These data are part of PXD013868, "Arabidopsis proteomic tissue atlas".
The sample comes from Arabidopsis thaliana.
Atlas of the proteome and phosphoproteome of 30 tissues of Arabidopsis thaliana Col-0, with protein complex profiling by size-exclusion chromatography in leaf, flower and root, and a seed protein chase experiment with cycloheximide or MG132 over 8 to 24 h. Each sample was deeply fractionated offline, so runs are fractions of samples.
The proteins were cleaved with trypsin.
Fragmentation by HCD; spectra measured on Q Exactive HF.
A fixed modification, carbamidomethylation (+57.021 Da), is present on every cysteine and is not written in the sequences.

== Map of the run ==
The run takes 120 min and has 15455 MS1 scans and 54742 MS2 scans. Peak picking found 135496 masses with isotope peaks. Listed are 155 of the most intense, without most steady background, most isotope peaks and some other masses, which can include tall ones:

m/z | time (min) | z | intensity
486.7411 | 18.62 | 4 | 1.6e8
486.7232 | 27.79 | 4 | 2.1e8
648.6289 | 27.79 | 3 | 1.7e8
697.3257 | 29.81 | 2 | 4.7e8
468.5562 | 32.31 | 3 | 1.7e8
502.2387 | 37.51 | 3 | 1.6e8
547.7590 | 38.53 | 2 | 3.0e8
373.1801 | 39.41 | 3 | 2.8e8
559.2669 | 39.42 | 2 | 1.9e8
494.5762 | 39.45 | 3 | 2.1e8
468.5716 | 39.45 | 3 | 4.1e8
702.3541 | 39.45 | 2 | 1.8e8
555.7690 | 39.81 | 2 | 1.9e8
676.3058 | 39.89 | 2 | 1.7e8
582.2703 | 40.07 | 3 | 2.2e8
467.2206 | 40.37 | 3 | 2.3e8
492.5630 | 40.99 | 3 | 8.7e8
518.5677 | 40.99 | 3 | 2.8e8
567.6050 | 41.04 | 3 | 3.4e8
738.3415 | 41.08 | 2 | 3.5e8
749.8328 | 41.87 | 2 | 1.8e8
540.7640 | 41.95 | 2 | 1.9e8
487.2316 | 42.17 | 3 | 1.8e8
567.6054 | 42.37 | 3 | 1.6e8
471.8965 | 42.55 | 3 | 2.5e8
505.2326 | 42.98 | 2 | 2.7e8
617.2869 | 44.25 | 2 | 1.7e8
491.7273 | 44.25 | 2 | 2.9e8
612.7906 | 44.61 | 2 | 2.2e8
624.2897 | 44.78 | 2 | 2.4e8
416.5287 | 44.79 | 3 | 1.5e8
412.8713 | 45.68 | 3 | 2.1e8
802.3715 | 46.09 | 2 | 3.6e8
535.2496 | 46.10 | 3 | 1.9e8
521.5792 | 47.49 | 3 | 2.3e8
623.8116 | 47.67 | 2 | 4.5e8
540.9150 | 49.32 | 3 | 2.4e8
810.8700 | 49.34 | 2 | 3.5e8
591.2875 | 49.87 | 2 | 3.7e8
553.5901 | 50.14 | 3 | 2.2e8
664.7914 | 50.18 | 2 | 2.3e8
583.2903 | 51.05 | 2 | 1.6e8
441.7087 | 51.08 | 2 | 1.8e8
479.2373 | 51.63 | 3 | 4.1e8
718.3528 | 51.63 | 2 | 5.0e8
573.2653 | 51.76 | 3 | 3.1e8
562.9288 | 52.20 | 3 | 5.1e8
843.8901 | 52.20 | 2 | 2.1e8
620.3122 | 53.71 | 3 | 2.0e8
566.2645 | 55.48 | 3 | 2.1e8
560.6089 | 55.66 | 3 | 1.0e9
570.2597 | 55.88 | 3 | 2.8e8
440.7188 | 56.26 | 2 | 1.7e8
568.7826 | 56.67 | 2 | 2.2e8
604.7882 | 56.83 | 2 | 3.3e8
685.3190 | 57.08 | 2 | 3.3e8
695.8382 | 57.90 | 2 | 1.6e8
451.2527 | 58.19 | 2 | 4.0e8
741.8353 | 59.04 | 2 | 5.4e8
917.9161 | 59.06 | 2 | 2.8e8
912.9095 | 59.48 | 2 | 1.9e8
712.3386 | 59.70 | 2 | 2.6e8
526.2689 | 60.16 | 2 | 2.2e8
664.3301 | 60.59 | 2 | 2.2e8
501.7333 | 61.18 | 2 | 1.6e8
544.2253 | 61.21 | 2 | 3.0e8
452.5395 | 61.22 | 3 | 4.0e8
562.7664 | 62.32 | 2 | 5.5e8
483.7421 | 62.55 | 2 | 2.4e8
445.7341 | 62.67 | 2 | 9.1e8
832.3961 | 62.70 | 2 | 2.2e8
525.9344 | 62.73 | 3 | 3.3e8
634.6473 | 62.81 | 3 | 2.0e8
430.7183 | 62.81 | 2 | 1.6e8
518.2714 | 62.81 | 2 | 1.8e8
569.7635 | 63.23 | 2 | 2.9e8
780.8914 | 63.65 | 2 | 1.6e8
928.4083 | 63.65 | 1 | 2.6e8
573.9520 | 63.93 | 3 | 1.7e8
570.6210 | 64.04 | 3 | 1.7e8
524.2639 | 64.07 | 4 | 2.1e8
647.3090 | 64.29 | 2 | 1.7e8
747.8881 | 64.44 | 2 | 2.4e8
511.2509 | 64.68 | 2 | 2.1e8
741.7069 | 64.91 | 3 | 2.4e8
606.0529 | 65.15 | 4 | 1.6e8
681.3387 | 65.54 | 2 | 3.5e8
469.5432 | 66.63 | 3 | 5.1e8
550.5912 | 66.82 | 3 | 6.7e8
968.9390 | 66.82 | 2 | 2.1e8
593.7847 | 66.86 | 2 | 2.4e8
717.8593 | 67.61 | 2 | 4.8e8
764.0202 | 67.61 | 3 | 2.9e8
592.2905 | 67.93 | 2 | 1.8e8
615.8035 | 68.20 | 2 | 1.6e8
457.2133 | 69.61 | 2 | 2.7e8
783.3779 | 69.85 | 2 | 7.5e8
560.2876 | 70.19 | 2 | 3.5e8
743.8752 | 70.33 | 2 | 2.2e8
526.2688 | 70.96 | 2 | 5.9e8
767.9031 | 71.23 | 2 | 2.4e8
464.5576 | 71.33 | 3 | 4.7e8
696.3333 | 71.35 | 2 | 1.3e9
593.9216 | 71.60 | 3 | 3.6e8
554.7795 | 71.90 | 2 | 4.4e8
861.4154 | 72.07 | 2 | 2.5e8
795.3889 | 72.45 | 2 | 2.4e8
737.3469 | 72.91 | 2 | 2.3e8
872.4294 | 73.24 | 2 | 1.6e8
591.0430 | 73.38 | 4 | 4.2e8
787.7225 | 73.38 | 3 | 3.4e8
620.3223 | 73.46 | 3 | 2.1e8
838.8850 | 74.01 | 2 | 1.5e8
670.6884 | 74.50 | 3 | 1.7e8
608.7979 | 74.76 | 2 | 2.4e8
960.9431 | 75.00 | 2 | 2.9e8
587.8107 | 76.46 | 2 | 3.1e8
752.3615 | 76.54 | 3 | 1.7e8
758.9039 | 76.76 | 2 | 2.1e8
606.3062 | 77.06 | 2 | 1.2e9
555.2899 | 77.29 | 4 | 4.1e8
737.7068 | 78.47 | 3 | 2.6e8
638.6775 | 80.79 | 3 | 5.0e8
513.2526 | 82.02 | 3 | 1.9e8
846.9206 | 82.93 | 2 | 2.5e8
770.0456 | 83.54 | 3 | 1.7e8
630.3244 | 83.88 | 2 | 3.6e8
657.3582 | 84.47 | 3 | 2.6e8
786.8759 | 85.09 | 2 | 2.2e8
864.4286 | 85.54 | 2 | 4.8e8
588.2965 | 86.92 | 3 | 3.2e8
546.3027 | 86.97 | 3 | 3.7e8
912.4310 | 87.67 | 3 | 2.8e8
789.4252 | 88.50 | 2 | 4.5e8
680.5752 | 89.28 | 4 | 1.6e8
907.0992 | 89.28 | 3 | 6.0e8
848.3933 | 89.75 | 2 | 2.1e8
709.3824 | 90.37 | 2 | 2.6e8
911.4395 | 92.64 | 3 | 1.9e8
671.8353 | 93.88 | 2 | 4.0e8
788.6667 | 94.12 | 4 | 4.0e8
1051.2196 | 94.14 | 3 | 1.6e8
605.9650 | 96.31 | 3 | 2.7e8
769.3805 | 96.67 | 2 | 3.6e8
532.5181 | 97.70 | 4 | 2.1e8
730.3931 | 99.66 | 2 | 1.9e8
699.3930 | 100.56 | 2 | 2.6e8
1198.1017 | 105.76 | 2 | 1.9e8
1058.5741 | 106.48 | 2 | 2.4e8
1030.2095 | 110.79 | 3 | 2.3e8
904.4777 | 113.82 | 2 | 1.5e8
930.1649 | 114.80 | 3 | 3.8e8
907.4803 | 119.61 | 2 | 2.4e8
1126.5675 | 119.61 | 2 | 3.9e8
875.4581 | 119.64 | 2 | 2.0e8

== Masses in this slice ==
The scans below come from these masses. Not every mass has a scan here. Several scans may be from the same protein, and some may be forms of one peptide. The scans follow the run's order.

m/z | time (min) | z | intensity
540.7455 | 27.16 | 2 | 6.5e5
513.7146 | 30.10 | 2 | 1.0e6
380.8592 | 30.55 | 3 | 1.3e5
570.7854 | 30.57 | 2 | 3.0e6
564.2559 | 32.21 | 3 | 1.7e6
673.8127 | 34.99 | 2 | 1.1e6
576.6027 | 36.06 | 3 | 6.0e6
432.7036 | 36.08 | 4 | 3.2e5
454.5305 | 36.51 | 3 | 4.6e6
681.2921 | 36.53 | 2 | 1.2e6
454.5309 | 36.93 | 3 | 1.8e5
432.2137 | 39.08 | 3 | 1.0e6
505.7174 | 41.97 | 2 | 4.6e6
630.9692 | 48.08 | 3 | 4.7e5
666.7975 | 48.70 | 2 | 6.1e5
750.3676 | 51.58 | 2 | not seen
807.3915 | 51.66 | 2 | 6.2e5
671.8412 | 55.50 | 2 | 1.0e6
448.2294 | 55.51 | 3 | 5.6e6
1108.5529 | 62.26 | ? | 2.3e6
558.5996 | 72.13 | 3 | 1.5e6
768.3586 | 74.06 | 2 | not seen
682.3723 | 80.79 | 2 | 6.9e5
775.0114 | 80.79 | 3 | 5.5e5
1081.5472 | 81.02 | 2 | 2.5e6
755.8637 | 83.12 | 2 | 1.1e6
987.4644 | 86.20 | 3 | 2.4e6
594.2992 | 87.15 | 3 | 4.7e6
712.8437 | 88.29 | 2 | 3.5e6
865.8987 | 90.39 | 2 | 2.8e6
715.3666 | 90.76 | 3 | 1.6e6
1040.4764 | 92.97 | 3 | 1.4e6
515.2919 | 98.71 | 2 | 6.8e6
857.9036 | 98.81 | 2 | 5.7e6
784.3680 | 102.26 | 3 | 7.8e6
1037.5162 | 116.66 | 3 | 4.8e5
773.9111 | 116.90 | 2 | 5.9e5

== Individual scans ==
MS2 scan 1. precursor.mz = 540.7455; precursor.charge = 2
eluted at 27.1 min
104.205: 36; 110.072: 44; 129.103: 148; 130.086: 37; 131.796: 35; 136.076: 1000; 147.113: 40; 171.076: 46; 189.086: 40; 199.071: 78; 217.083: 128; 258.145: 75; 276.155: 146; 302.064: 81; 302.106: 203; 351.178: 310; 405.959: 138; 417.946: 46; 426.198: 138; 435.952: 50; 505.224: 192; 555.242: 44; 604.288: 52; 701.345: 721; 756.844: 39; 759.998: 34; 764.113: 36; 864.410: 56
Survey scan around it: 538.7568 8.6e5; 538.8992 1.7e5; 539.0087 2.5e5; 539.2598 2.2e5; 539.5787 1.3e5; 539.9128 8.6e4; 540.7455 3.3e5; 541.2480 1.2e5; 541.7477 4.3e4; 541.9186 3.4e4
ID: ESYPVNDEK
Assignment confidence: 99%
From: Malonate--CoA ligase (AAE13, Q8H151)
Fragment matches:
147.113: y1
276.155: y2
505.224: y4
604.288: y5
701.345: y6
351.178: y6++
864.410: y7
217.083: b2
129.103: y1-H2O
130.086: y1-NH3
258.145: y2-H2O
199.071: b2-H2O
189.086: a2
426.198: internal-PVND
555.242: internal-PVNDE
136.076: imm Y

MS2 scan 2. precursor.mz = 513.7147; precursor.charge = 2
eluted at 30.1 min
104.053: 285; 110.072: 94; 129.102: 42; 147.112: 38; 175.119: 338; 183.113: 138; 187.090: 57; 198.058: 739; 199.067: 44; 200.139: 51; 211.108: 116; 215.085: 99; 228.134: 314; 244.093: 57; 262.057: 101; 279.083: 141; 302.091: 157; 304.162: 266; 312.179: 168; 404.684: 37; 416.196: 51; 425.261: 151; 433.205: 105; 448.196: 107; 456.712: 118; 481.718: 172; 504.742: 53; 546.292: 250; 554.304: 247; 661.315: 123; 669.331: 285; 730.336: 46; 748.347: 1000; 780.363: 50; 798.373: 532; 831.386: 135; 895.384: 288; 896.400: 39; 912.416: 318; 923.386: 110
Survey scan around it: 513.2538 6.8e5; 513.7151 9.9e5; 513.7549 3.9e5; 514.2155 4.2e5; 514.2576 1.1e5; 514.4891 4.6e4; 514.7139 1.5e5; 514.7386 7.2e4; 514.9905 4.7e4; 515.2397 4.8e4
ID: MM[Oxidation]SDLEER
Assignment confidence: 99%
From: Dbj|BAA91724.1 (Q9LT05)
Fragment matches:
175.119: y1
304.162: y2
433.205: y3
546.292: y4
661.315: y5
748.347: y6
895.384: y7
448.196: y7++
279.083: b2
730.336: y6-H2O
831.386: y7-CH4SO
416.196: y7-CH4SO++
215.085: b2-CH4SO
481.718: prec-CH4SO++
104.053: imm M
Looks chimeric with: LNEDELHR (2+), giving b2 228.134, y2 312.179, y3 425.261, y4 554.304, y5 669.331, y6 798.373, y7 912.416

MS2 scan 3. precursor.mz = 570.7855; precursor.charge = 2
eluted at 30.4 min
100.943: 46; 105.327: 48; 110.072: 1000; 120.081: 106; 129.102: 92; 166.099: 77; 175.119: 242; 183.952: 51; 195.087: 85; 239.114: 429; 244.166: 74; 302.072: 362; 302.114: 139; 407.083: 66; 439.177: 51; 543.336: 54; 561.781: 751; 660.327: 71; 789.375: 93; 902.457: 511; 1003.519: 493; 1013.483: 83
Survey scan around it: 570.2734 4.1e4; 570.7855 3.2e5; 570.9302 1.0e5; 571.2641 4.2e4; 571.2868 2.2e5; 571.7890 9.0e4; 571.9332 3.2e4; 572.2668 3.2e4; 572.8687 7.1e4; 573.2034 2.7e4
ID: HTLEEQVER
Assignment confidence: 99%
From: J domain-containing protein (At3g57340, A0A384L618)
Fragment matches:
175.119: y1
660.327: y5
789.375: y6
902.457: y7
239.114: b2
561.781: prec-H2O++
110.072: imm H

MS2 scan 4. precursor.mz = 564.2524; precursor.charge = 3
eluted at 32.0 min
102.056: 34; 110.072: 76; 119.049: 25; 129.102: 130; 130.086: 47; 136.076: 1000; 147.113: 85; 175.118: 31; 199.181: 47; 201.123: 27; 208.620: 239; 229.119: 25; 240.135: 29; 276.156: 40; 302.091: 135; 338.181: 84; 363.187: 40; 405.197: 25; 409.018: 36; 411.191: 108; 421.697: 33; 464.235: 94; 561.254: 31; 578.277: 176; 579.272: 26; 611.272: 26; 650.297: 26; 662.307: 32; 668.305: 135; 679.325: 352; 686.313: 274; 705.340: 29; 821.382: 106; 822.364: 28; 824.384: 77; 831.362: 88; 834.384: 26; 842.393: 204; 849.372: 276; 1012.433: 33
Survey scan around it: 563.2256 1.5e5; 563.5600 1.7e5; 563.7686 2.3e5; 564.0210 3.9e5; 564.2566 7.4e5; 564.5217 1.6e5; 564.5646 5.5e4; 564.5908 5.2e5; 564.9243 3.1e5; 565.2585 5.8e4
ID: EVRDEGYYTNTSEK
Assignment confidence: 90%
From: hypothetical protein (AT9943_LOCUS15640, A0A7G2F313)
Fragment matches:
147.113: y1
276.156: y2
363.187: y3
464.235: y4
578.277: y5
679.325: y6
842.393: y7
421.697: y7++
229.119: b2
686.313: b6
849.372: b7
1012.433: b8
129.102: y1-H2O
130.086: y1-NH3
561.254: y5-NH3
824.384: y7-H2O
611.272: b5-H2O
668.305: b6-H2O
831.362: b7-H2O
102.056: a1
201.123: a2
821.382: a7
136.076: imm Y

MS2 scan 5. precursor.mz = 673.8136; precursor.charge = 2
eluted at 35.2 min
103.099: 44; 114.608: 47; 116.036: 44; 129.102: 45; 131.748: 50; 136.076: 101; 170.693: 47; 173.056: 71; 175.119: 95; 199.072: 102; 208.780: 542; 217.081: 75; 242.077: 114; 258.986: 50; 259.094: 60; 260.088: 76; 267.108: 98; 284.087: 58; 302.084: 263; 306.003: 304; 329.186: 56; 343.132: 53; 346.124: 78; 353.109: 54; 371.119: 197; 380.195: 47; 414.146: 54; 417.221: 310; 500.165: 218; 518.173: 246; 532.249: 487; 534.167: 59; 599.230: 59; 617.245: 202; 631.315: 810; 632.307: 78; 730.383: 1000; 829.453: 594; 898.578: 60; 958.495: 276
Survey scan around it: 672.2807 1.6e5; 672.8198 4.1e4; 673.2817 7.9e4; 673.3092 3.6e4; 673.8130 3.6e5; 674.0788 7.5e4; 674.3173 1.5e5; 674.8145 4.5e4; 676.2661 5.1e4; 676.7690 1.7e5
ID: DGSEEVVVDNQR
Assignment confidence: 99%
From: Uncharacterized protein (At1g36320, A0A654EH73)
Fragment matches:
175.119: y1
417.221: y3
532.249: y4
631.315: y5
730.383: y6
829.453: y7
958.495: y8
173.056: b2
260.088: b3
518.173: b5
617.245: b6
242.077: b3-H2O
371.119: b4-H2O
500.165: b5-H2O
599.230: b6-H2O
199.072: internal-SE-H2O
217.081: internal-SE
259.094: internal-EE
346.124: internal-SEE

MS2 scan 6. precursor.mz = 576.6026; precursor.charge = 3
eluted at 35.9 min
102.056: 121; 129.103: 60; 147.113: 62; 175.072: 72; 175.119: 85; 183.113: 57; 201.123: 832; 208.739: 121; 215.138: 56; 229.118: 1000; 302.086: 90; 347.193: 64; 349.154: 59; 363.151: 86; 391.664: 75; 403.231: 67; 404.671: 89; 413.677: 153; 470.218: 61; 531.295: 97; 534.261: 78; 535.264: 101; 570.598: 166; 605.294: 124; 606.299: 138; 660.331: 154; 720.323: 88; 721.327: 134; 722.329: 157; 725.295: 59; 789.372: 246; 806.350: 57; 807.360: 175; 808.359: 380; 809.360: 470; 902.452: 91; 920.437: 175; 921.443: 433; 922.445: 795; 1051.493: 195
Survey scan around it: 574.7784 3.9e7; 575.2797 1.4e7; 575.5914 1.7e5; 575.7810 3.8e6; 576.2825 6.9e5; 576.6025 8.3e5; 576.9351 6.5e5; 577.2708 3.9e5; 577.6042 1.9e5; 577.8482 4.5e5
Compared with scan 3, this peptide measures about 587.23 Da heavier. Recurring here: that scan's y1, y5, y6 and y7.
ID: DSNDRHTLEEQVER
Assignment confidence: 99%
From: J domain-containing protein (At3g57340, A0A384L618)
Fragment matches:
175.119: y1
403.231: y3
531.295: y4
660.331: y5
789.372: y6
902.452: y7
725.295: b6
363.151: b6++
413.677: b7++
470.218: b8++
404.671: b7-H2O++
175.072: a2
570.598: prec-H2O+++
102.056: imm E

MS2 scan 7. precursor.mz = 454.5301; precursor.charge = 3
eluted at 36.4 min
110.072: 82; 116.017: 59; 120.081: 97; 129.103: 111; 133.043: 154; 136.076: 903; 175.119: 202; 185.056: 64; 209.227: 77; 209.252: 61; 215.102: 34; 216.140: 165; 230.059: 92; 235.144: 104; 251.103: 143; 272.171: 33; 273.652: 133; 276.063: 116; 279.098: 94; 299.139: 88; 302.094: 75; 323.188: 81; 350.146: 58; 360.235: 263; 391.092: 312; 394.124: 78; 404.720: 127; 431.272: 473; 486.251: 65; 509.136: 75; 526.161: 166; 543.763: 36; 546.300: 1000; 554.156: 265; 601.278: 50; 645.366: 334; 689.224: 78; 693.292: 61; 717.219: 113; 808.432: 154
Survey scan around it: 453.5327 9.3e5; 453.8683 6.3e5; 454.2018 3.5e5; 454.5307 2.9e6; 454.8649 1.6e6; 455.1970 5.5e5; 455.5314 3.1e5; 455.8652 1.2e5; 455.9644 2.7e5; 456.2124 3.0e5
ID: CDDYYVDAGKR
Assignment confidence: 99%
From: hypothetical protein (AT9943_LOCUS15640, A0A7G2F313)
Fragment matches:
175.119: y1
360.235: y3
431.272: y4
216.140: y4++
546.300: y5
273.652: y5++
645.366: y6
323.188: y6++
808.432: y7
404.720: y7++
486.251: y8++
543.763: y9++
601.278: y10++
276.063: b2
391.092: b3
554.156: b4
717.219: b5
133.043: a1
526.161: a4
689.224: a5
215.102: internal-VD
251.103: internal-DY-CO
279.098: internal-DY
394.124: internal-DDY
136.076: imm Y

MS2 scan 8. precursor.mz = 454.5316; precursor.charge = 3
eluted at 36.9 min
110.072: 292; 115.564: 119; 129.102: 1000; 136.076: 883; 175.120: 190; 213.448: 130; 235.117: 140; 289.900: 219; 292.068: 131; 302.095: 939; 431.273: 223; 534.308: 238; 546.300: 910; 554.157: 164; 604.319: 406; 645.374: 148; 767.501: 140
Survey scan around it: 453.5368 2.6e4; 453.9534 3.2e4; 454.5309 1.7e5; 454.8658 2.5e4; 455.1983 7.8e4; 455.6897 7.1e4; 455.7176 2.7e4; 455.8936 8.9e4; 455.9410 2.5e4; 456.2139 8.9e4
Same precursor as scan 7. Recurring here: scan 7's b4, y1, y4, y5 and y6.
ID: CDDYYVDAGKR
Assignment confidence: 99%
From: hypothetical protein (AT9943_LOCUS15640, A0A7G2F313)
Fragment matches:
175.120: y1
431.273: y4
546.300: y5
645.374: y6
554.157: b4
136.076: imm Y

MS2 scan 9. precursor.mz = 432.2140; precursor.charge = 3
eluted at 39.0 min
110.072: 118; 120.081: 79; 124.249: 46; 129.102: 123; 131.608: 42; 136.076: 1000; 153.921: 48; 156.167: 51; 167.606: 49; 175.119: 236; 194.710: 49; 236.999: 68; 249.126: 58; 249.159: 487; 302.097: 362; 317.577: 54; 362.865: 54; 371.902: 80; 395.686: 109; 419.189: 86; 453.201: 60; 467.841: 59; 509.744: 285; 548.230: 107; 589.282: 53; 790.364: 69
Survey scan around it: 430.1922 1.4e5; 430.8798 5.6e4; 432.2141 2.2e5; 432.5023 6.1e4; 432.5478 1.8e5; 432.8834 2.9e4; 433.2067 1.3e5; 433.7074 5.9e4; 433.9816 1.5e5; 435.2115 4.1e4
ID: YLLDNKEEDR
Assignment confidence: 99%
From: Callose synthase 3 (CALS3, Q9LXT9)
Fragment matches:
175.119: y1
419.189: y3
548.230: y4
790.364: y6
395.686: y6++
453.201: y7++
509.744: y8++
249.159: a2
136.076: imm Y

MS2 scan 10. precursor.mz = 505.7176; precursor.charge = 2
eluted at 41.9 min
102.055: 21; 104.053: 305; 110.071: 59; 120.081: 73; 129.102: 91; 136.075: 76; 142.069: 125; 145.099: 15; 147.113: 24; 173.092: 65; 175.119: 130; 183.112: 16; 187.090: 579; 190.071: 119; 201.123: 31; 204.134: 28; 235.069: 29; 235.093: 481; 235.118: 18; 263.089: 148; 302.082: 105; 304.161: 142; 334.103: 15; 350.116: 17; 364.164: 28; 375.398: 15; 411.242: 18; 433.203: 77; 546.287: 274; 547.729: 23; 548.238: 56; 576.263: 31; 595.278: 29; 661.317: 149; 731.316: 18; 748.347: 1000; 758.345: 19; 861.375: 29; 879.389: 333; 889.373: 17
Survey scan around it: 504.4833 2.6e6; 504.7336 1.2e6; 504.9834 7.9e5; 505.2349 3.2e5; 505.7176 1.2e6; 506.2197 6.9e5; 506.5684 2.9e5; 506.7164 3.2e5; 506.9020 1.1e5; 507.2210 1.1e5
Compared with scan 2, this peptide measures about 15.99 Da lighter. Recurring here: that scan's y1, y2, y3, y4, y5 and y6. Shifted by that mass: that scan's b2 to 263.089, y7 to 879.389.
ID: MMSDLEER
Assignment confidence: 99%
From: Dbj|BAA91724.1 (Q9LT05)
Fragment matches:
175.119: y1
304.161: y2
433.203: y3
546.287: y4
661.317: y5
748.347: y6
879.389: y7
263.089: b2
350.116: b3
731.316: y6-NH3
861.375: y7-H2O
235.093: a2
102.055: imm E
104.053: imm M

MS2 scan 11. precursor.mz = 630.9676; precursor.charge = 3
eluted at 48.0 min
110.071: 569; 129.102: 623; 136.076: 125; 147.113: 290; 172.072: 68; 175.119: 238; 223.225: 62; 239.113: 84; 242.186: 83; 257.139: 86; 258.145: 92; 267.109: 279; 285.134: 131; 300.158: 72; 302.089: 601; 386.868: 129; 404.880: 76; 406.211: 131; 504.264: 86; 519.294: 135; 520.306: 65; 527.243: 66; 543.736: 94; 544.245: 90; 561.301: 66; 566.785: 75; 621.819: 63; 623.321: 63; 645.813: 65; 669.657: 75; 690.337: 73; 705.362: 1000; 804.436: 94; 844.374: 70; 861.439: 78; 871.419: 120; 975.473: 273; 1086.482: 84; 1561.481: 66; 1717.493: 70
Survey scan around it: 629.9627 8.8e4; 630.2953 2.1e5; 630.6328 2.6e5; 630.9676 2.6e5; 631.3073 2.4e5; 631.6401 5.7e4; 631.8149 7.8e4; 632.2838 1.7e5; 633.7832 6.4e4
ID: IKEDENDANGVGEICVK as its M+1 isotope
Assignment confidence: 98%
From: Malonate--CoA ligase (AAE13, Q8H151)
Fragment matches:
147.113: y1
406.211: y3
519.294: y4
705.362: y6
804.436: y7
861.439: y8
242.186: b2
844.374: b7
1086.482: b10
543.736: b10++
129.102: y1-H2O
300.158: internal-GEI

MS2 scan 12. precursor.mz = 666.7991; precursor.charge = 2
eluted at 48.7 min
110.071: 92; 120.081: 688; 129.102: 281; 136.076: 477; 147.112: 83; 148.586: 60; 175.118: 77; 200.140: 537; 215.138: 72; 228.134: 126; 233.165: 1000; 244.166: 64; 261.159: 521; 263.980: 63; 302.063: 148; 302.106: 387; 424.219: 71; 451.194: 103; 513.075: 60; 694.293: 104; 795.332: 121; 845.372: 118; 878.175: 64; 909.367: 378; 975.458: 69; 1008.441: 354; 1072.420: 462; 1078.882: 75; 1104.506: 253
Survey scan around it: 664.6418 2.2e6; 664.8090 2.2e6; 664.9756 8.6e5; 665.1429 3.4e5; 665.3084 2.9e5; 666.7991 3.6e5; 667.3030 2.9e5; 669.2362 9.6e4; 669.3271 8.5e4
ID: LFYNTNEEM[Oxidation]R
Assignment confidence: 99%
From: hypothetical protein (AT9943_LOCUS15640, A0A7G2F313)
Fragment matches:
175.118: y1
451.194: y3
694.293: y5
795.332: y6
909.367: y7
1072.420: y8
261.159: b2
424.219: b3
845.372: y7-CH4SO
233.165: a2
120.081: imm F
136.076: imm Y

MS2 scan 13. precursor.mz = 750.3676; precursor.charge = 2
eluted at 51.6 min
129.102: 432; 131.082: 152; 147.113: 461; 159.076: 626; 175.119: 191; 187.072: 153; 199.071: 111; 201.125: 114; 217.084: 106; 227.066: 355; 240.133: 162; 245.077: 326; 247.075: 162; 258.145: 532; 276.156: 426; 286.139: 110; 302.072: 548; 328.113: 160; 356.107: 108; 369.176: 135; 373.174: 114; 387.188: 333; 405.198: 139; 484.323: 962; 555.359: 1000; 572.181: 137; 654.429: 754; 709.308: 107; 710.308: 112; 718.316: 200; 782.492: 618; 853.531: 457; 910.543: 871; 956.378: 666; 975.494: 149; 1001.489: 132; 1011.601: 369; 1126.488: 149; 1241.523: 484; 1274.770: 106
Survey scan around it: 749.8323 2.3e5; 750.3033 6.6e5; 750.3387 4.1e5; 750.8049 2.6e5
ID: EDEDTGAQVAPIVR
Assignment confidence: 99%
From: Ran-binding protein 1 homolog a (RANBP1A, Q9LMK7) (or a close relative)
Fragment matches:
175.119: y1
484.323: y4
555.359: y5
654.429: y6
782.492: y7
853.531: y8
910.543: y9
1011.601: y10
245.077: b2
227.066: b2-H2O
356.107: b3-H2O
572.181: b5-H2O
217.084: a2
131.082: internal-TG-CO
159.076: internal-TG

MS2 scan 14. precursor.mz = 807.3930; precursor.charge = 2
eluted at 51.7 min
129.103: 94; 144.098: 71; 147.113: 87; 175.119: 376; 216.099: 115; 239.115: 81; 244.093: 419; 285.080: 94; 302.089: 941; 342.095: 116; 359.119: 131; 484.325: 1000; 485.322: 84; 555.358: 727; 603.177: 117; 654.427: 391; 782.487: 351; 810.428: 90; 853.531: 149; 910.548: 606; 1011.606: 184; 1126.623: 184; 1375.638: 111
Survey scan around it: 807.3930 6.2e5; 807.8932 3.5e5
Compared with scan 13, this peptide measures about 114.05 Da heavier. The peaks in common include scan 13's y1, y4, y5, y6, y7, y8, y9 and y10. Moved by the same mass: scan 13's b2 to 359.119 (b3 here).
ID: NEDEDTGAQVAPIVR
Assignment confidence: 99%
From: Ran-binding protein 1 homolog a (RANBP1A, Q9LMK7) (or a close relative)
Fragment matches:
175.119: y1
484.325: y4
555.358: y5
654.427: y6
782.487: y7
853.531: y8
910.548: y9
1011.606: y10
1126.623: y11
244.093: b2
359.119: b3
342.095: b3-NH3
216.099: a2

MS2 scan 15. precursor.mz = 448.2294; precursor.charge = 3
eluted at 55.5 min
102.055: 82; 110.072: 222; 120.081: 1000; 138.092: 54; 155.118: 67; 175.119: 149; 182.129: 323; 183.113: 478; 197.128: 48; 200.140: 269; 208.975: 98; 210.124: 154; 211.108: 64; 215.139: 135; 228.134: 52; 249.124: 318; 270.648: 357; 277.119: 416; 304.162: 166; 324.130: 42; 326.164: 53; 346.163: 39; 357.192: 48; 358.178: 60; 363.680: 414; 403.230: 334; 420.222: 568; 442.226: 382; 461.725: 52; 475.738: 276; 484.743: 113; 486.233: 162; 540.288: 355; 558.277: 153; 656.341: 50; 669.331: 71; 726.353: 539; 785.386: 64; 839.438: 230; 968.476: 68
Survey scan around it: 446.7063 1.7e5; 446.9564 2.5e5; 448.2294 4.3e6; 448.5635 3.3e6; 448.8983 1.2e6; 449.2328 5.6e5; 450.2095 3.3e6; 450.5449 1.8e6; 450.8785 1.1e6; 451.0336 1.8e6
ID: QVFEIGEHVER
Assignment confidence: 99%
From: UPF0725 protein At1g23970 (At1g23970, Q94A88)
Fragment matches:
175.119: y1
304.162: y2
403.230: y3
540.288: y4
270.648: y4++
669.331: y5
726.353: y6
363.680: y6++
839.438: y7
420.222: y7++
968.476: y8
484.743: y8++
558.277: y9++
228.134: b2
326.164: y5-H2O++
475.738: y8-H2O++
210.124: b2-H2O
211.108: b2-NH3
357.192: b3-H2O
358.178: b3-NH3
486.233: b4-H2O
656.341: b6-H2O
785.386: b7-H2O
461.725: b8-H2O++
200.140: a2
442.226: prec-H2O+++
249.124: internal-FE-CO
277.119: internal-FE
324.130: internal-GEH
102.055: imm E
110.072: imm H
120.081: imm F

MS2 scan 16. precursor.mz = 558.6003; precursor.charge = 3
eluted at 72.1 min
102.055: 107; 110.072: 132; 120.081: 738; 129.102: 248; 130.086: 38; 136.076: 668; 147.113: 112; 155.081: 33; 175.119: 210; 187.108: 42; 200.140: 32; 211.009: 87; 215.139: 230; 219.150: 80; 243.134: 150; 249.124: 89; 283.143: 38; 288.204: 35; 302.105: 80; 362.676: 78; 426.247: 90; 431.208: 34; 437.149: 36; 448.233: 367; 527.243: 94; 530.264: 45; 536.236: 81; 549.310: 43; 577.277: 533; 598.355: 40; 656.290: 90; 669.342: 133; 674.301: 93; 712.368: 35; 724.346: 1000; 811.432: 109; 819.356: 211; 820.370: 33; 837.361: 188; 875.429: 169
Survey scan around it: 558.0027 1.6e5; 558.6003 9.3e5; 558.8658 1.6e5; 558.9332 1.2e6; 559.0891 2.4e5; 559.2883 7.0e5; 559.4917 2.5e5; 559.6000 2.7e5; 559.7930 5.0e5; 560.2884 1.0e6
ID: ETAKDEYIFECIR
Assignment confidence: 99%
From: F22C12.1 (Q9SH73)
Fragment matches:
175.119: y1
288.204: y2
448.233: y3
577.277: y4
724.346: y5
362.676: y5++
674.301: b6
837.361: b7
431.208: y3-NH3
527.243: b5-H2O
656.290: b6-H2O
819.356: b7-H2O
102.055: a1
200.140: internal-AK
437.149: internal-FEC
536.236: internal-KDEY
120.081: imm F
136.076: imm Y

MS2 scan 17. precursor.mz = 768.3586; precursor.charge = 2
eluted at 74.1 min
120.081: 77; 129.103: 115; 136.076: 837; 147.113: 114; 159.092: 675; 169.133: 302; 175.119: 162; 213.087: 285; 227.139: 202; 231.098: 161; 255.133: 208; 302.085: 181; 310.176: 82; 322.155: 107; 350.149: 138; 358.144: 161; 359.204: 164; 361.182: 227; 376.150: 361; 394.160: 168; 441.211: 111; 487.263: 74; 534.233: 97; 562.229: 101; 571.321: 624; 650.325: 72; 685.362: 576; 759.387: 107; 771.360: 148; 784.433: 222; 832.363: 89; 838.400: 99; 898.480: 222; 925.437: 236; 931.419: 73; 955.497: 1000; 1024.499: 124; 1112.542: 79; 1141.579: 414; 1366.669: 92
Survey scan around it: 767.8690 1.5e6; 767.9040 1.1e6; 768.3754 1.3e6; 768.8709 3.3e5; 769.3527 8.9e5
ID: ETYWGNVNPIGER as its M+1 isotope
Assignment confidence: 90%
From: UDP-glucuronic acid decarboxylase 1 (UXS1, Q8VZC0)
Fragment matches:
175.119: y1
361.182: y3
571.321: y5
685.362: y6
784.433: y7
898.480: y8
955.497: y9
1141.579: y10
231.098: b2
394.160: b3
213.087: b2-H2O
376.150: b3-H2O
562.229: b4-H2O
832.363: b7-H2O
322.155: internal-YW-CO
350.149: internal-YW
136.076: imm Y
159.092: imm W

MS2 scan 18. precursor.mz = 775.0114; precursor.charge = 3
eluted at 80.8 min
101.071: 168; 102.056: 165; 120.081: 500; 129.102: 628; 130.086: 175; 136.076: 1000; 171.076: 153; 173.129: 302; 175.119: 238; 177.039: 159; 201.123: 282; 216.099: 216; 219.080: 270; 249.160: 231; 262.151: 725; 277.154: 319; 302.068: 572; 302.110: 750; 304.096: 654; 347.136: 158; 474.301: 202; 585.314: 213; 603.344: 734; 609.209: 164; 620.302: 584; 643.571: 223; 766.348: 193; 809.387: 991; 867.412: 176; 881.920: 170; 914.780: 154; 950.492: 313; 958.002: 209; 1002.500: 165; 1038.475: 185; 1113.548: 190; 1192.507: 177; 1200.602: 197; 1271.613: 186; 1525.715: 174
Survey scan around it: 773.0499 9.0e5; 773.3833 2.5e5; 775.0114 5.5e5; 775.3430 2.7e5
ID: no confident match

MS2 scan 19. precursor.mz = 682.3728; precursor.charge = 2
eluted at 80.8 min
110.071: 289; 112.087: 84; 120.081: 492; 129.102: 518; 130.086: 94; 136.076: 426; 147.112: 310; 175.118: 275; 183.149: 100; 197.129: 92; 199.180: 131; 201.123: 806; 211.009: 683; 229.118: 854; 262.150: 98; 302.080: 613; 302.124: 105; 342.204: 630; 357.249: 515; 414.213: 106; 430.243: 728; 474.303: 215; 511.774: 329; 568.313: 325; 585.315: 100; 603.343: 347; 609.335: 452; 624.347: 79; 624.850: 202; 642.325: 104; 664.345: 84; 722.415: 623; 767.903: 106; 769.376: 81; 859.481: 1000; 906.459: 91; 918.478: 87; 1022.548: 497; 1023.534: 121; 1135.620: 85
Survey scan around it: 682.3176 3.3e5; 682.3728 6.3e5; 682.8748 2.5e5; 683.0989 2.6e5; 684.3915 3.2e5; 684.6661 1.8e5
ID: DILYHLYVTAR
Assignment confidence: 99%
From: Uncharacterized protein (At1g36320, A0A654EH73)
Fragment matches:
175.118: y1
609.335: y5
722.415: y6
859.481: y7
430.243: y7++
1022.548: y8
511.774: y8++
1135.620: y9
568.313: y9++
624.850: y10++
229.118: b2
342.204: b3
642.325: b5
918.478: b7
201.123: a2
414.213: internal-LYH
110.071: imm H
112.087: imm R-NH3
136.076: imm Y

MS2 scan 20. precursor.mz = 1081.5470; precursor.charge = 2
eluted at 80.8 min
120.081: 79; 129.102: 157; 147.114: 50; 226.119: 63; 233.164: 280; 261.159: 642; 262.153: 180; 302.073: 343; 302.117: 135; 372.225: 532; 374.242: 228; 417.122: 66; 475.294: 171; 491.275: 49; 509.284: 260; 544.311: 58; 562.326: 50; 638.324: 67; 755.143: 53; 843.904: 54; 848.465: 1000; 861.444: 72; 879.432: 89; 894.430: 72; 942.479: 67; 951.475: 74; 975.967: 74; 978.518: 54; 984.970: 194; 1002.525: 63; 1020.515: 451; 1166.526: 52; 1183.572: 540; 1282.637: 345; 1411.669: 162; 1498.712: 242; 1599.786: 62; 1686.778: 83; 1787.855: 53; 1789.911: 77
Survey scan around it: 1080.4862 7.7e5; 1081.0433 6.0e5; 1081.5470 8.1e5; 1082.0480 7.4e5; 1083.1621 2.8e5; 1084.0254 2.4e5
ID: FLLTSTSEVYGDPLEHPQK as its M+1 isotope
Assignment confidence: 99%
From: UDP-glucuronic acid decarboxylase 1 (UXS1, Q8VZC0)
Fragment matches:
147.114: y1
372.225: y3
509.284: y4
638.324: y5
848.465: y7
1020.515: y9
1183.572: y10
1282.637: y11
1411.669: y12
1498.712: y13
1599.786: y14
1686.778: y15
843.904: y15++
1787.855: y16
894.430: y16++
261.159: b2
374.242: b3
475.294: b4
562.326: b5
879.432: b8
978.518: b9
129.102: y1-H2O
491.275: y4-H2O
1166.526: y10-NH3
544.311: b5-H2O
861.444: b8-H2O
233.164: a2
226.119: internal-PQ
120.081: imm F

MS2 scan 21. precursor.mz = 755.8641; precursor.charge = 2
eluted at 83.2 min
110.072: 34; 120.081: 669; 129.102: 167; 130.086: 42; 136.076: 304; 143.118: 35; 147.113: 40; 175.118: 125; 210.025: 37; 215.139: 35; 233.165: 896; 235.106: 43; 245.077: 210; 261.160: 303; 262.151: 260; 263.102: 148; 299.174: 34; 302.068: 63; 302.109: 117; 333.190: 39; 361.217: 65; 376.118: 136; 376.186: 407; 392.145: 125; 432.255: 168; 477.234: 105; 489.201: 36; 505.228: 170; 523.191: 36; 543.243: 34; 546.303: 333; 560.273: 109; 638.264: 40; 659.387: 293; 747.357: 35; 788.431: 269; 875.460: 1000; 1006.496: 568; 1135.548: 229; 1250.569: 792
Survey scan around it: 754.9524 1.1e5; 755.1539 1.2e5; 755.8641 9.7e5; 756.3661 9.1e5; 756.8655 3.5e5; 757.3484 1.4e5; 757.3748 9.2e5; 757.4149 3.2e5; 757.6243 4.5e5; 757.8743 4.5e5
ID: LFDEMSELNAVSR
Assignment confidence: 99%
From: Pentatricopeptide repeat-containing protein At5g13270, chloroplastic (PCMP-H90, Q9LYU9)
Fragment matches:
175.118: y1
262.151: y2
361.217: y3
432.255: y4
546.303: y5
659.387: y6
788.431: y7
875.460: y8
1006.496: y9
1135.548: y10
1250.569: y11
261.160: b2
376.186: b3
505.228: b4
233.165: a2
477.234: a4
747.357: prec-NH3++
235.106: internal-FD-CO
245.077: internal-DE
263.102: internal-FD
299.174: internal-LNA
376.118: internal-DEM
392.145: internal-FDE
120.081: imm F

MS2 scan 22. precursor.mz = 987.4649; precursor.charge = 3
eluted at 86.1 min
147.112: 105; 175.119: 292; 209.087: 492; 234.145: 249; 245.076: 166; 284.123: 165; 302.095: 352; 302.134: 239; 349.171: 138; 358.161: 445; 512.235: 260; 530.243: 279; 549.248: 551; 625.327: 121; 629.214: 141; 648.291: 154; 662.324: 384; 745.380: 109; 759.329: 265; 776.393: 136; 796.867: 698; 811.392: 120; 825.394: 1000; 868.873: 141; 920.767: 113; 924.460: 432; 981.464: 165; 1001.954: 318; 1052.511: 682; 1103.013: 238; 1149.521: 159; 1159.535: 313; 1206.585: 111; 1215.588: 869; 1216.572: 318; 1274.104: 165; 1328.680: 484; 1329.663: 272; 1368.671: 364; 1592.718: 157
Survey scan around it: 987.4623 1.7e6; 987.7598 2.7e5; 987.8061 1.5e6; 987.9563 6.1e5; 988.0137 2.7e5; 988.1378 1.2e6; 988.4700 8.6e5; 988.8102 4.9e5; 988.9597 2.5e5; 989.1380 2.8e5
ID: EATLDILTTHCIPSAMSDDLKTEERN
Assignment confidence: 90%
From: Protease Do-like 9 (DEGP9, Q9FL12)
Fragment matches:
648.291: y5
776.393: y6
1592.718: y14
796.867: y14++
1001.954: y17++
1103.013: y19++
1159.535: y20++
302.134: b3
530.243: b5
1368.671: b12
284.123: b3-H2O
512.235: b5-H2O
625.327: b6-H2O
981.464: prec-H2O+++

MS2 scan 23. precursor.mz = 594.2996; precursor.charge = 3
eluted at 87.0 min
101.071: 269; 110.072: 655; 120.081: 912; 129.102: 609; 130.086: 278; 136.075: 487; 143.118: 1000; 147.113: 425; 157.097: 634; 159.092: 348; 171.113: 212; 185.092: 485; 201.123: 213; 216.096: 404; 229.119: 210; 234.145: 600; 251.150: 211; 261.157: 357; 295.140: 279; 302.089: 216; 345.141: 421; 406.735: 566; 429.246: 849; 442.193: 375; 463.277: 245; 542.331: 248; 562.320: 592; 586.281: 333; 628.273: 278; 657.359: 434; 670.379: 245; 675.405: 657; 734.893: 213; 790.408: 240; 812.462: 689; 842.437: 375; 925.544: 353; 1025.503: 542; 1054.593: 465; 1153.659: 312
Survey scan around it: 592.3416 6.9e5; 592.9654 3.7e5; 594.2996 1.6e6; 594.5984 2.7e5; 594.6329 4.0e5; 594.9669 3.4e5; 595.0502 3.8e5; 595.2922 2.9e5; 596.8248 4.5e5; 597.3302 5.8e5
ID: GLFGIHMPGYYNAVNK
Assignment confidence: 90%
From: Glycosyl hydrolase family protein (BGLC1, A0A1P8BG25)
Fragment matches:
147.113: y1
261.157: y2
1025.503: y9
171.113: b2
129.102: y1-H2O
130.086: y1-NH3
143.118: a2
110.072: imm H
120.081: imm F
136.075: imm Y

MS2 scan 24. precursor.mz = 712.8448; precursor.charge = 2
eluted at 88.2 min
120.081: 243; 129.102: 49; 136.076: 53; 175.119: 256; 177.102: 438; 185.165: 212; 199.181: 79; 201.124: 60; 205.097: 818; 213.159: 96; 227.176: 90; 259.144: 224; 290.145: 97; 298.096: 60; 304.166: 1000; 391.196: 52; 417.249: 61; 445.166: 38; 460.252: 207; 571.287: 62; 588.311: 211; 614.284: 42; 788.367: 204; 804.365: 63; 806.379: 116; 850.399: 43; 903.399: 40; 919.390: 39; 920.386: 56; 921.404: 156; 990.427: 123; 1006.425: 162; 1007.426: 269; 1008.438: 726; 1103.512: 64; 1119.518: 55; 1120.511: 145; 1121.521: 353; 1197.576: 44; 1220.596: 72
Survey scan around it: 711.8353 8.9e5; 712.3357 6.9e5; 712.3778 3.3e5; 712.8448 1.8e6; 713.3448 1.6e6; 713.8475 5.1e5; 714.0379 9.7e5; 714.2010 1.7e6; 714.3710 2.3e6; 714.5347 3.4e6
ID: GFVISDW[Dioxidation]QGIDR
Assignment confidence: 90%
From: Glycosyl hydrolase family protein (BGLC1, A0A1P8BG25)
Fragment matches:
175.119: y1
290.145: y2
460.252: y4
588.311: y5
806.379: y6
921.404: y7
1008.438: y8
1121.521: y9
1220.596: y10
205.097: b2
304.166: b3
417.249: b4
571.287: y5-NH3
788.367: y6-H2O
903.399: y7-H2O
990.427: y8-H2O
1103.512: y9-H2O
177.102: a2
185.165: internal-VI-CO
201.124: internal-IS
213.159: internal-VI
120.081: imm F

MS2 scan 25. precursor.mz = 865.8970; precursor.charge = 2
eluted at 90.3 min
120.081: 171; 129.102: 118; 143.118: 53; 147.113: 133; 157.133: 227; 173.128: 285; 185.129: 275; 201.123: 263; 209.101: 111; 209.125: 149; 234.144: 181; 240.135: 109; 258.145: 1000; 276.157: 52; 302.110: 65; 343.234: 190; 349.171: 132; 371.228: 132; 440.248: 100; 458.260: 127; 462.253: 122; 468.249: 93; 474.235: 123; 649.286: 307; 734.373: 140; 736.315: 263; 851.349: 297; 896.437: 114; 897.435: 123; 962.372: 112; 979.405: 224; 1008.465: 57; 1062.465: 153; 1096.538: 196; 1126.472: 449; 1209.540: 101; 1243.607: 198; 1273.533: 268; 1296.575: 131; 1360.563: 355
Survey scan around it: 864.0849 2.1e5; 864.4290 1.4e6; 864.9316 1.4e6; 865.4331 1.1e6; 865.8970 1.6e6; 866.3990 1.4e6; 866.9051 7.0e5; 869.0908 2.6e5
ID: SLGLSFFQDSPM[Oxidation]EEK
Assignment confidence: 99%
From: 2-oxoglutarate (2OG) and Fe(II)-dependent oxygenase superfamily protein (DL4195C, F4JLS2)
Fragment matches:
147.113: y1
276.157: y2
649.286: y5
736.315: y6
851.349: y7
979.405: y8
1126.472: y9
1273.533: y10
1360.563: y11
201.123: b2
258.145: b3
371.228: b4
458.260: b5
129.102: y1-H2O
962.372: y8-NH3
1062.465: y9-CH4SO
1209.540: y10-CH4SO
1296.575: y11-CH4SO
240.135: b3-H2O
440.248: b5-H2O
173.128: a2
343.234: a4
120.081: imm F

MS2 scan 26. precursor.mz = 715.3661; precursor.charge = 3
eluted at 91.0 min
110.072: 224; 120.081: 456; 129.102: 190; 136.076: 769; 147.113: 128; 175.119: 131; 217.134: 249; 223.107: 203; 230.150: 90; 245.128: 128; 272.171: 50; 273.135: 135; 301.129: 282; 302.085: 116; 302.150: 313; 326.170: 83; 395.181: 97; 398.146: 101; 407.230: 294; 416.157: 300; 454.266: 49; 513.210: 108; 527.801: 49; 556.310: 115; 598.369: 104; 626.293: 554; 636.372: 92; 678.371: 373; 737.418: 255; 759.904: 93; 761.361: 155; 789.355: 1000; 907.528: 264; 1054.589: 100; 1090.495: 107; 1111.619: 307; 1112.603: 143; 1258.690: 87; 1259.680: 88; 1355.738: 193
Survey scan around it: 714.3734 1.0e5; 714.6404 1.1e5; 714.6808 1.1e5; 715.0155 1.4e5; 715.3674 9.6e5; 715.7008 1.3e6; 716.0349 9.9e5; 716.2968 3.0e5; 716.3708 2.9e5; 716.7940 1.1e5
ID: HYDPLYPFGFGLTTKPYK
Assignment confidence: 99%
From: Glycosyl hydrolase family protein (BGLC1, A0A1P8BG25)
Fragment matches:
147.113: y1
407.230: y3
636.372: y5
737.418: y6
907.528: y8
454.266: y8++
1054.589: y9
527.801: y9++
1111.619: y10
556.310: y10++
1258.690: y11
1355.738: y12
678.371: y12++
759.904: y13++
301.129: b2
416.157: b3
513.210: b4
626.293: b5
789.355: b6
395.181: b6++
1090.495: b9
129.102: y1-H2O
398.146: b3-H2O
273.135: a2
761.361: a6
217.134: internal-PF-CO
230.150: internal-TK
245.128: internal-PF
302.150: internal-PFG
326.170: internal-DPL
110.072: imm H
120.081: imm F
136.076: imm Y

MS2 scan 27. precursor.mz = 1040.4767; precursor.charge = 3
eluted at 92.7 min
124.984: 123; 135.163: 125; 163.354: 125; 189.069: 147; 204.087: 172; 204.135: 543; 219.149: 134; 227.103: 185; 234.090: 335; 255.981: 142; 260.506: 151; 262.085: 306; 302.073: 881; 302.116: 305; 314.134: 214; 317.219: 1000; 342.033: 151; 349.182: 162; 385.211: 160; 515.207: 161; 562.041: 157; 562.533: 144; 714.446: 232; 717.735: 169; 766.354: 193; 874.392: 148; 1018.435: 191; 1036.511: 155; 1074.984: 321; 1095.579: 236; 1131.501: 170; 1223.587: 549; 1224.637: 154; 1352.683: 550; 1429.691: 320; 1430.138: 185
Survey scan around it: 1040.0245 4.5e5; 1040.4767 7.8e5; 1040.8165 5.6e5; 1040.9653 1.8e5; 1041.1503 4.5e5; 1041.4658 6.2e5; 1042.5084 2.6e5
ID: CTPESVALLLCQSEPVLNDGKGGDDDSSR
Assignment confidence: 90%
From: Thioredoxin superfamily protein (At5g14240, Q9LYA5)
Fragment matches:
349.182: y3
766.354: y15++
874.392: y17++
1018.435: y19++
1074.984: y20++
1131.501: y21++
1223.587: y23++
1429.691: y27++
262.085: b2
234.090: a2
314.134: internal-PES
Looks chimeric with: VIGDNEVEQSMYGQLVLGK (2+), giving y2 204.135, y3 317.219, b4 385.211, y7 714.446, y12 1352.683

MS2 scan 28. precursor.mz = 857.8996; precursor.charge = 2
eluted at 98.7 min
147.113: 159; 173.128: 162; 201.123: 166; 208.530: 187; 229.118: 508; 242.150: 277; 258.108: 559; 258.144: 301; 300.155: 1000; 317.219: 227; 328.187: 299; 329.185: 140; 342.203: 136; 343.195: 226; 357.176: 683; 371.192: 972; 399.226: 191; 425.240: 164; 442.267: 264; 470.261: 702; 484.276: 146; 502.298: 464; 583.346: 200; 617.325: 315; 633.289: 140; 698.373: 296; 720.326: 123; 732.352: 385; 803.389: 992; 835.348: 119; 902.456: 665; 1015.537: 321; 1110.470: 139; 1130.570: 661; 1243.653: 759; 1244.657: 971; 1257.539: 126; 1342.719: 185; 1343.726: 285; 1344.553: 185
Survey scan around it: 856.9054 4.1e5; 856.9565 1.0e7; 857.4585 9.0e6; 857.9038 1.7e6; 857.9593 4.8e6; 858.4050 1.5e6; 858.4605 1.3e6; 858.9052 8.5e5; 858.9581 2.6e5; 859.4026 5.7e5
Compared with scan 25, this peptide measures about 15.99 Da lighter. The peaks in common include that scan's b2, b3 and y1. Shifted by that mass: scan 25's y5 to 633.289, y6 to 720.326, y7 to 835.348, y9 to 1110.470, y10 to 1257.539.
ID: SLGLSFFQDSPMEEK
Assignment confidence: 90%
From: 2-oxoglutarate (2OG) and Fe(II)-dependent oxygenase superfamily protein (DL4195C, F4JLS2)
Fragment matches:
147.113: y1
633.289: y5
720.326: y6
835.348: y7
1110.470: y9
1257.539: y10
201.123: b2
258.144: b3
173.128: a2
Looks chimeric with: LDAAVLDLVADDGQGIK (2+), giving b2 229.118, b3 300.155, y3 317.219, b4 371.192, b5 470.261, y5 502.298, b6 583.346, y6 617.325, b7 698.373, y7 732.352, y8 803.389, y9 902.456, y10 1015.537, y11 1130.570, y12 1243.653, y13 1342.719

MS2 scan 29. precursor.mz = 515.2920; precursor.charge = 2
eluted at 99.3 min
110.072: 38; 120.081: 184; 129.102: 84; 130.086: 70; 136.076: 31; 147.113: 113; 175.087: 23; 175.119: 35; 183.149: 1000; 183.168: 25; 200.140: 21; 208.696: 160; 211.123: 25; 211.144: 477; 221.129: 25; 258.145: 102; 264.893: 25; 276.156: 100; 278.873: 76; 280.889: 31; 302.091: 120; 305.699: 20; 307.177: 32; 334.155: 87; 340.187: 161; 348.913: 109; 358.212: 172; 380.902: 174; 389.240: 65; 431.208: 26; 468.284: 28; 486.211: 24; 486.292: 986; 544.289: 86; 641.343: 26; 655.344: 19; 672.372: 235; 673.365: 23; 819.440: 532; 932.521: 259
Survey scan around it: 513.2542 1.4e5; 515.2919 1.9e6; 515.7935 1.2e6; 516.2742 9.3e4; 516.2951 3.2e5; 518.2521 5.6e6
ID: PLFWPLEK
Assignment confidence: 99%
From: Nudix hydrolase 1 (NUDT1, Q9CA40)
Fragment matches:
147.113: y1
276.156: y2
389.240: y3
486.292: y4
672.372: y5
819.440: y6
932.521: y7
211.144: b2
358.212: b3
544.289: b4
641.343: b5
129.102: y1-H2O
130.086: y1-NH3
258.145: y2-H2O
468.284: y4-H2O
655.344: y5-NH3
183.149: a2
334.155: internal-FW
340.187: internal-PLE
431.208: internal-FWP
120.081: imm F

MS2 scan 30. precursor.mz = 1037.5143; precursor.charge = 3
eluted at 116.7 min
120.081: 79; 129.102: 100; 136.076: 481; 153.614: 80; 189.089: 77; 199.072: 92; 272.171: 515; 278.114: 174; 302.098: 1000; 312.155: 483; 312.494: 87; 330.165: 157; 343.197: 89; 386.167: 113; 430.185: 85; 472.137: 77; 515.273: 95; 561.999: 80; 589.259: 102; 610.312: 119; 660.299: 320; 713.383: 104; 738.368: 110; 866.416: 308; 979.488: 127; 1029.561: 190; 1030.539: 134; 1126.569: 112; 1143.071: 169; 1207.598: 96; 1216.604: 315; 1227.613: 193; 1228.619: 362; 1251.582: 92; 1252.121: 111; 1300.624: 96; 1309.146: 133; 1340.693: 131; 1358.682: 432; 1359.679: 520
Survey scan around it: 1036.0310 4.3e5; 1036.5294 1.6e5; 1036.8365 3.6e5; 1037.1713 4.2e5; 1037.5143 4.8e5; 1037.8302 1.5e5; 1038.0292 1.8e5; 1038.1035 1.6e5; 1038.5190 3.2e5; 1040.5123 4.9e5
ID: ESLYNAFDN[Deamidated]GITSDQIITFLQQNSHPR as its M+1 isotope
Assignment confidence: 85%
Not ruled out: ESLYNAFDNGITSDQ[Deamidated]IITFLQQNSHPR as its M+1 isotope (confidence 5%)
From: General transcription and DNA repair factor IIH subunit TFB2 (TFB2, Q680U9)
Fragment matches, assuming the first:
272.171: y2
610.312: y5
738.368: y6
866.416: y7
979.488: y8
1126.569: y9
1227.613: y10
1340.693: y11
1143.071: y20++
1216.604: y21++
1252.121: y22++
1309.146: y23++
330.165: b3
1207.598: y21-H2O++
1300.624: y23-NH3++
199.072: b2-H2O
312.155: b3-H2O
589.259: b5-H2O
660.299: b6-H2O
189.089: a2
278.114: internal-YN
120.081: imm F
136.076: imm Y
1228.619: y10 iso1

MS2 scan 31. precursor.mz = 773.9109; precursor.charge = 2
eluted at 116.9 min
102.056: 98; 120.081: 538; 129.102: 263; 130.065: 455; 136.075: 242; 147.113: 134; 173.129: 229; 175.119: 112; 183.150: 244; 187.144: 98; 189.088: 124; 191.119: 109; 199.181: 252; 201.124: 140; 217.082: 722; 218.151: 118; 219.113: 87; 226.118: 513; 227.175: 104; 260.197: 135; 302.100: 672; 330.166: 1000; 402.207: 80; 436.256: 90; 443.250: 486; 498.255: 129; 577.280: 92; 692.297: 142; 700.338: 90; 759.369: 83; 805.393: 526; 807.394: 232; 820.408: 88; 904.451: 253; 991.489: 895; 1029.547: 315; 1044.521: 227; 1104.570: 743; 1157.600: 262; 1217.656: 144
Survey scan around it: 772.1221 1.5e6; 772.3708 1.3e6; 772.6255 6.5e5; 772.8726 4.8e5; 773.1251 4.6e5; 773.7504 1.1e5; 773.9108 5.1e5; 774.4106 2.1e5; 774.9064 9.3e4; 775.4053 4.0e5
ID: SELILSVLDCIER
Assignment confidence: 99%
From: hypothetical protein (AT9943_LOCUS15640, A0A7G2F313)
Fragment matches:
175.119: y1
577.280: y4
692.297: y5
805.393: y6
904.451: y7
991.489: y8
1104.570: y9
1217.656: y10
217.082: b2
330.166: b3
443.250: b4
189.088: a2
173.129: internal-LS-CO
199.181: internal-LI-CO
201.124: internal-LS
227.175: internal-LI
102.056: imm E

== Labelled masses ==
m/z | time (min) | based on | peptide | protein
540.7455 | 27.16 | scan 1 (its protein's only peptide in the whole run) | ESYPVNDEK | AAE13 (rests on one peptide)
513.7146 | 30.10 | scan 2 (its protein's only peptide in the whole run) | MM[Oxidation]SDLEER | Dbj|BAA91724.1 (Q9LT05) (rests on one peptide)
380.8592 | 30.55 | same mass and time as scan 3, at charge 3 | HTLEEQVER | J domain-containing protein (A0A384L618)
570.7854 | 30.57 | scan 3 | HTLEEQVER | J domain-containing protein (A0A384L618)
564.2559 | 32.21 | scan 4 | EVRDEGYYTNTSEK | hypothetical protein (A0A7G2F313)
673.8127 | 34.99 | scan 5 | DGSEEVVVDNQR | Uncharacterized protein (A0A654EH73)
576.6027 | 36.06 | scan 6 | DSNDRHTLEEQVER | J domain-containing protein (A0A384L618)
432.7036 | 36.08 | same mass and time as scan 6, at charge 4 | DSNDRHTLEEQVER | J domain-containing protein (A0A384L618)
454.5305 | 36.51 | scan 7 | CDDYYVDAGKR | hypothetical protein (A0A7G2F313)
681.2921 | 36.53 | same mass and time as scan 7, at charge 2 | CDDYYVDAGKR | hypothetical protein (A0A7G2F313)
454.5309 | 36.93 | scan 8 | CDDYYVDAGKR | hypothetical protein (A0A7G2F313)
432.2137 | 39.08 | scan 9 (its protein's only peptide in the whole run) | YLLDNKEEDR | CALS3 (rests on one peptide)
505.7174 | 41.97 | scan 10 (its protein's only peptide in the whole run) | MMSDLEER | Dbj|BAA91724.1 (Q9LT05) (rests on one peptide)
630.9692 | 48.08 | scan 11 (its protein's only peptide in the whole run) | IKEDENDANGVGEICVK as its M+1 isotope | AAE13 (rests on one peptide)
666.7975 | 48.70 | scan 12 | LFYNTNEEM[Oxidation]R | hypothetical protein (A0A7G2F313)
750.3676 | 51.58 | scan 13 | EDEDTGAQVAPIVR | RANBP1A (or a close relative)
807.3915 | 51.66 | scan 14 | NEDEDTGAQVAPIVR | RANBP1A (or a close relative)
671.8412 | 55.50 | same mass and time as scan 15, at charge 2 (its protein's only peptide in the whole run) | QVFEIGEHVER | At1g23970 (rests on one peptide)
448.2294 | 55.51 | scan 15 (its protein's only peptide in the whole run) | QVFEIGEHVER | At1g23970 (rests on one peptide)
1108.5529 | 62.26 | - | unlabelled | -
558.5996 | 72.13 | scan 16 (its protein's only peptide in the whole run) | ETAKDEYIFECIR | F22C12.1 (Q9SH73) (rests on one peptide)
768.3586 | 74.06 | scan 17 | ETYWGNVNPIGER as its M+1 isotope | UXS1
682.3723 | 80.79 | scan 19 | DILYHLYVTAR | Uncharacterized protein (A0A654EH73)
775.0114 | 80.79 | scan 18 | unlabelled | -
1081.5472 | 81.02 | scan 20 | FLLTSTSEVYGDPLEHPQK as its M+1 isotope | UXS1
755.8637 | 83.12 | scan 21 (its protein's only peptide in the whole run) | LFDEMSELNAVSR | PCMP-H90 (rests on one peptide)
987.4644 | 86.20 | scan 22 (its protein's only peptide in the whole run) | EATLDILTTHCIPSAMSDDLKTEERN | DEGP9 (rests on one peptide)
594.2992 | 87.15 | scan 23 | GLFGIHMPGYYNAVNK | BGLC1
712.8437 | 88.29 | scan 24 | GFVISDW[Dioxidation]QGIDR | BGLC1
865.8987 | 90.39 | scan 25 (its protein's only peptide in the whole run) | SLGLSFFQDSPM[Oxidation]EEK | 2-oxoglutarate (2OG) and Fe(II)-dependent oxygenase superfamily protein (F4JLS2) (rests on one peptide)
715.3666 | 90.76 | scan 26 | HYDPLYPFGFGLTTKPYK | BGLC1
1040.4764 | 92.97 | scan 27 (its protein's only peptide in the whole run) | CTPESVALLLCQSEPVLNDGKGGDDDSSR | Thioredoxin superfamily protein (Q9LYA5) (rests on one peptide)
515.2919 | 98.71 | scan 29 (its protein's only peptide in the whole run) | PLFWPLEK | NUDT1 (rests on one peptide)
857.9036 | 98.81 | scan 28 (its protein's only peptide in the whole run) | SLGLSFFQDSPMEEK | 2-oxoglutarate (2OG) and Fe(II)-dependent oxygenase superfamily protein (F4JLS2) (rests on one peptide)
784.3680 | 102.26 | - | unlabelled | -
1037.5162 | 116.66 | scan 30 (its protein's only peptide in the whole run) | ESLYNAFDN[Deamidated]GITSDQIITFLQQNSHPR as its M+1 isotope | TFB2 (rests on one peptide)
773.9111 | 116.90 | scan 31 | SELILSVLDCIER | hypothetical protein (A0A7G2F313)

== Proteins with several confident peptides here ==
- Scans 1 and 11: 2 peptides of Malonate--CoA ligase (AAE13, Q8H151). These scans cover residues 321-329 and 432-448 of its 608 residues.
- Scans 3 and 6: 2 peptides of J domain-containing protein (At3g57340, A0A384L618). These scans cover residues 315-328 of its 367 residues.
- Scans 4, 7, 8, 12 and 31: 4 peptides of hypothetical protein (AT9943_LOCUS15640, A0A7G2F313). These scans cover residues 334-344, 547-569 and 752-765 of its 1003 residues.
- Scans 5 and 19: 2 peptides of Uncharacterized protein (At1g36320, A0A654EH73). These scans cover residues 81-92 and 302-312 of its 414 residues.
- Scans 13 and 14: 2 peptides of Ran-binding protein 1 homolog a (RANBP1A, Q9LMK7). These scans cover residues 19-33 of its 228 residues. Each could also come from a close relative.
- Scans 17 and 20: 2 peptides of UDP-glucuronic acid decarboxylase 1 (UXS1, Q8VZC0). These scans cover residues 228-259 of its 435 residues.
- Scans 23, 24 and 26: 3 peptides of Glycosyl hydrolase family protein (BGLC1, A0A1P8BG25). These scans cover residues 327-342, 378-389 and 684-701 of its 702 residues.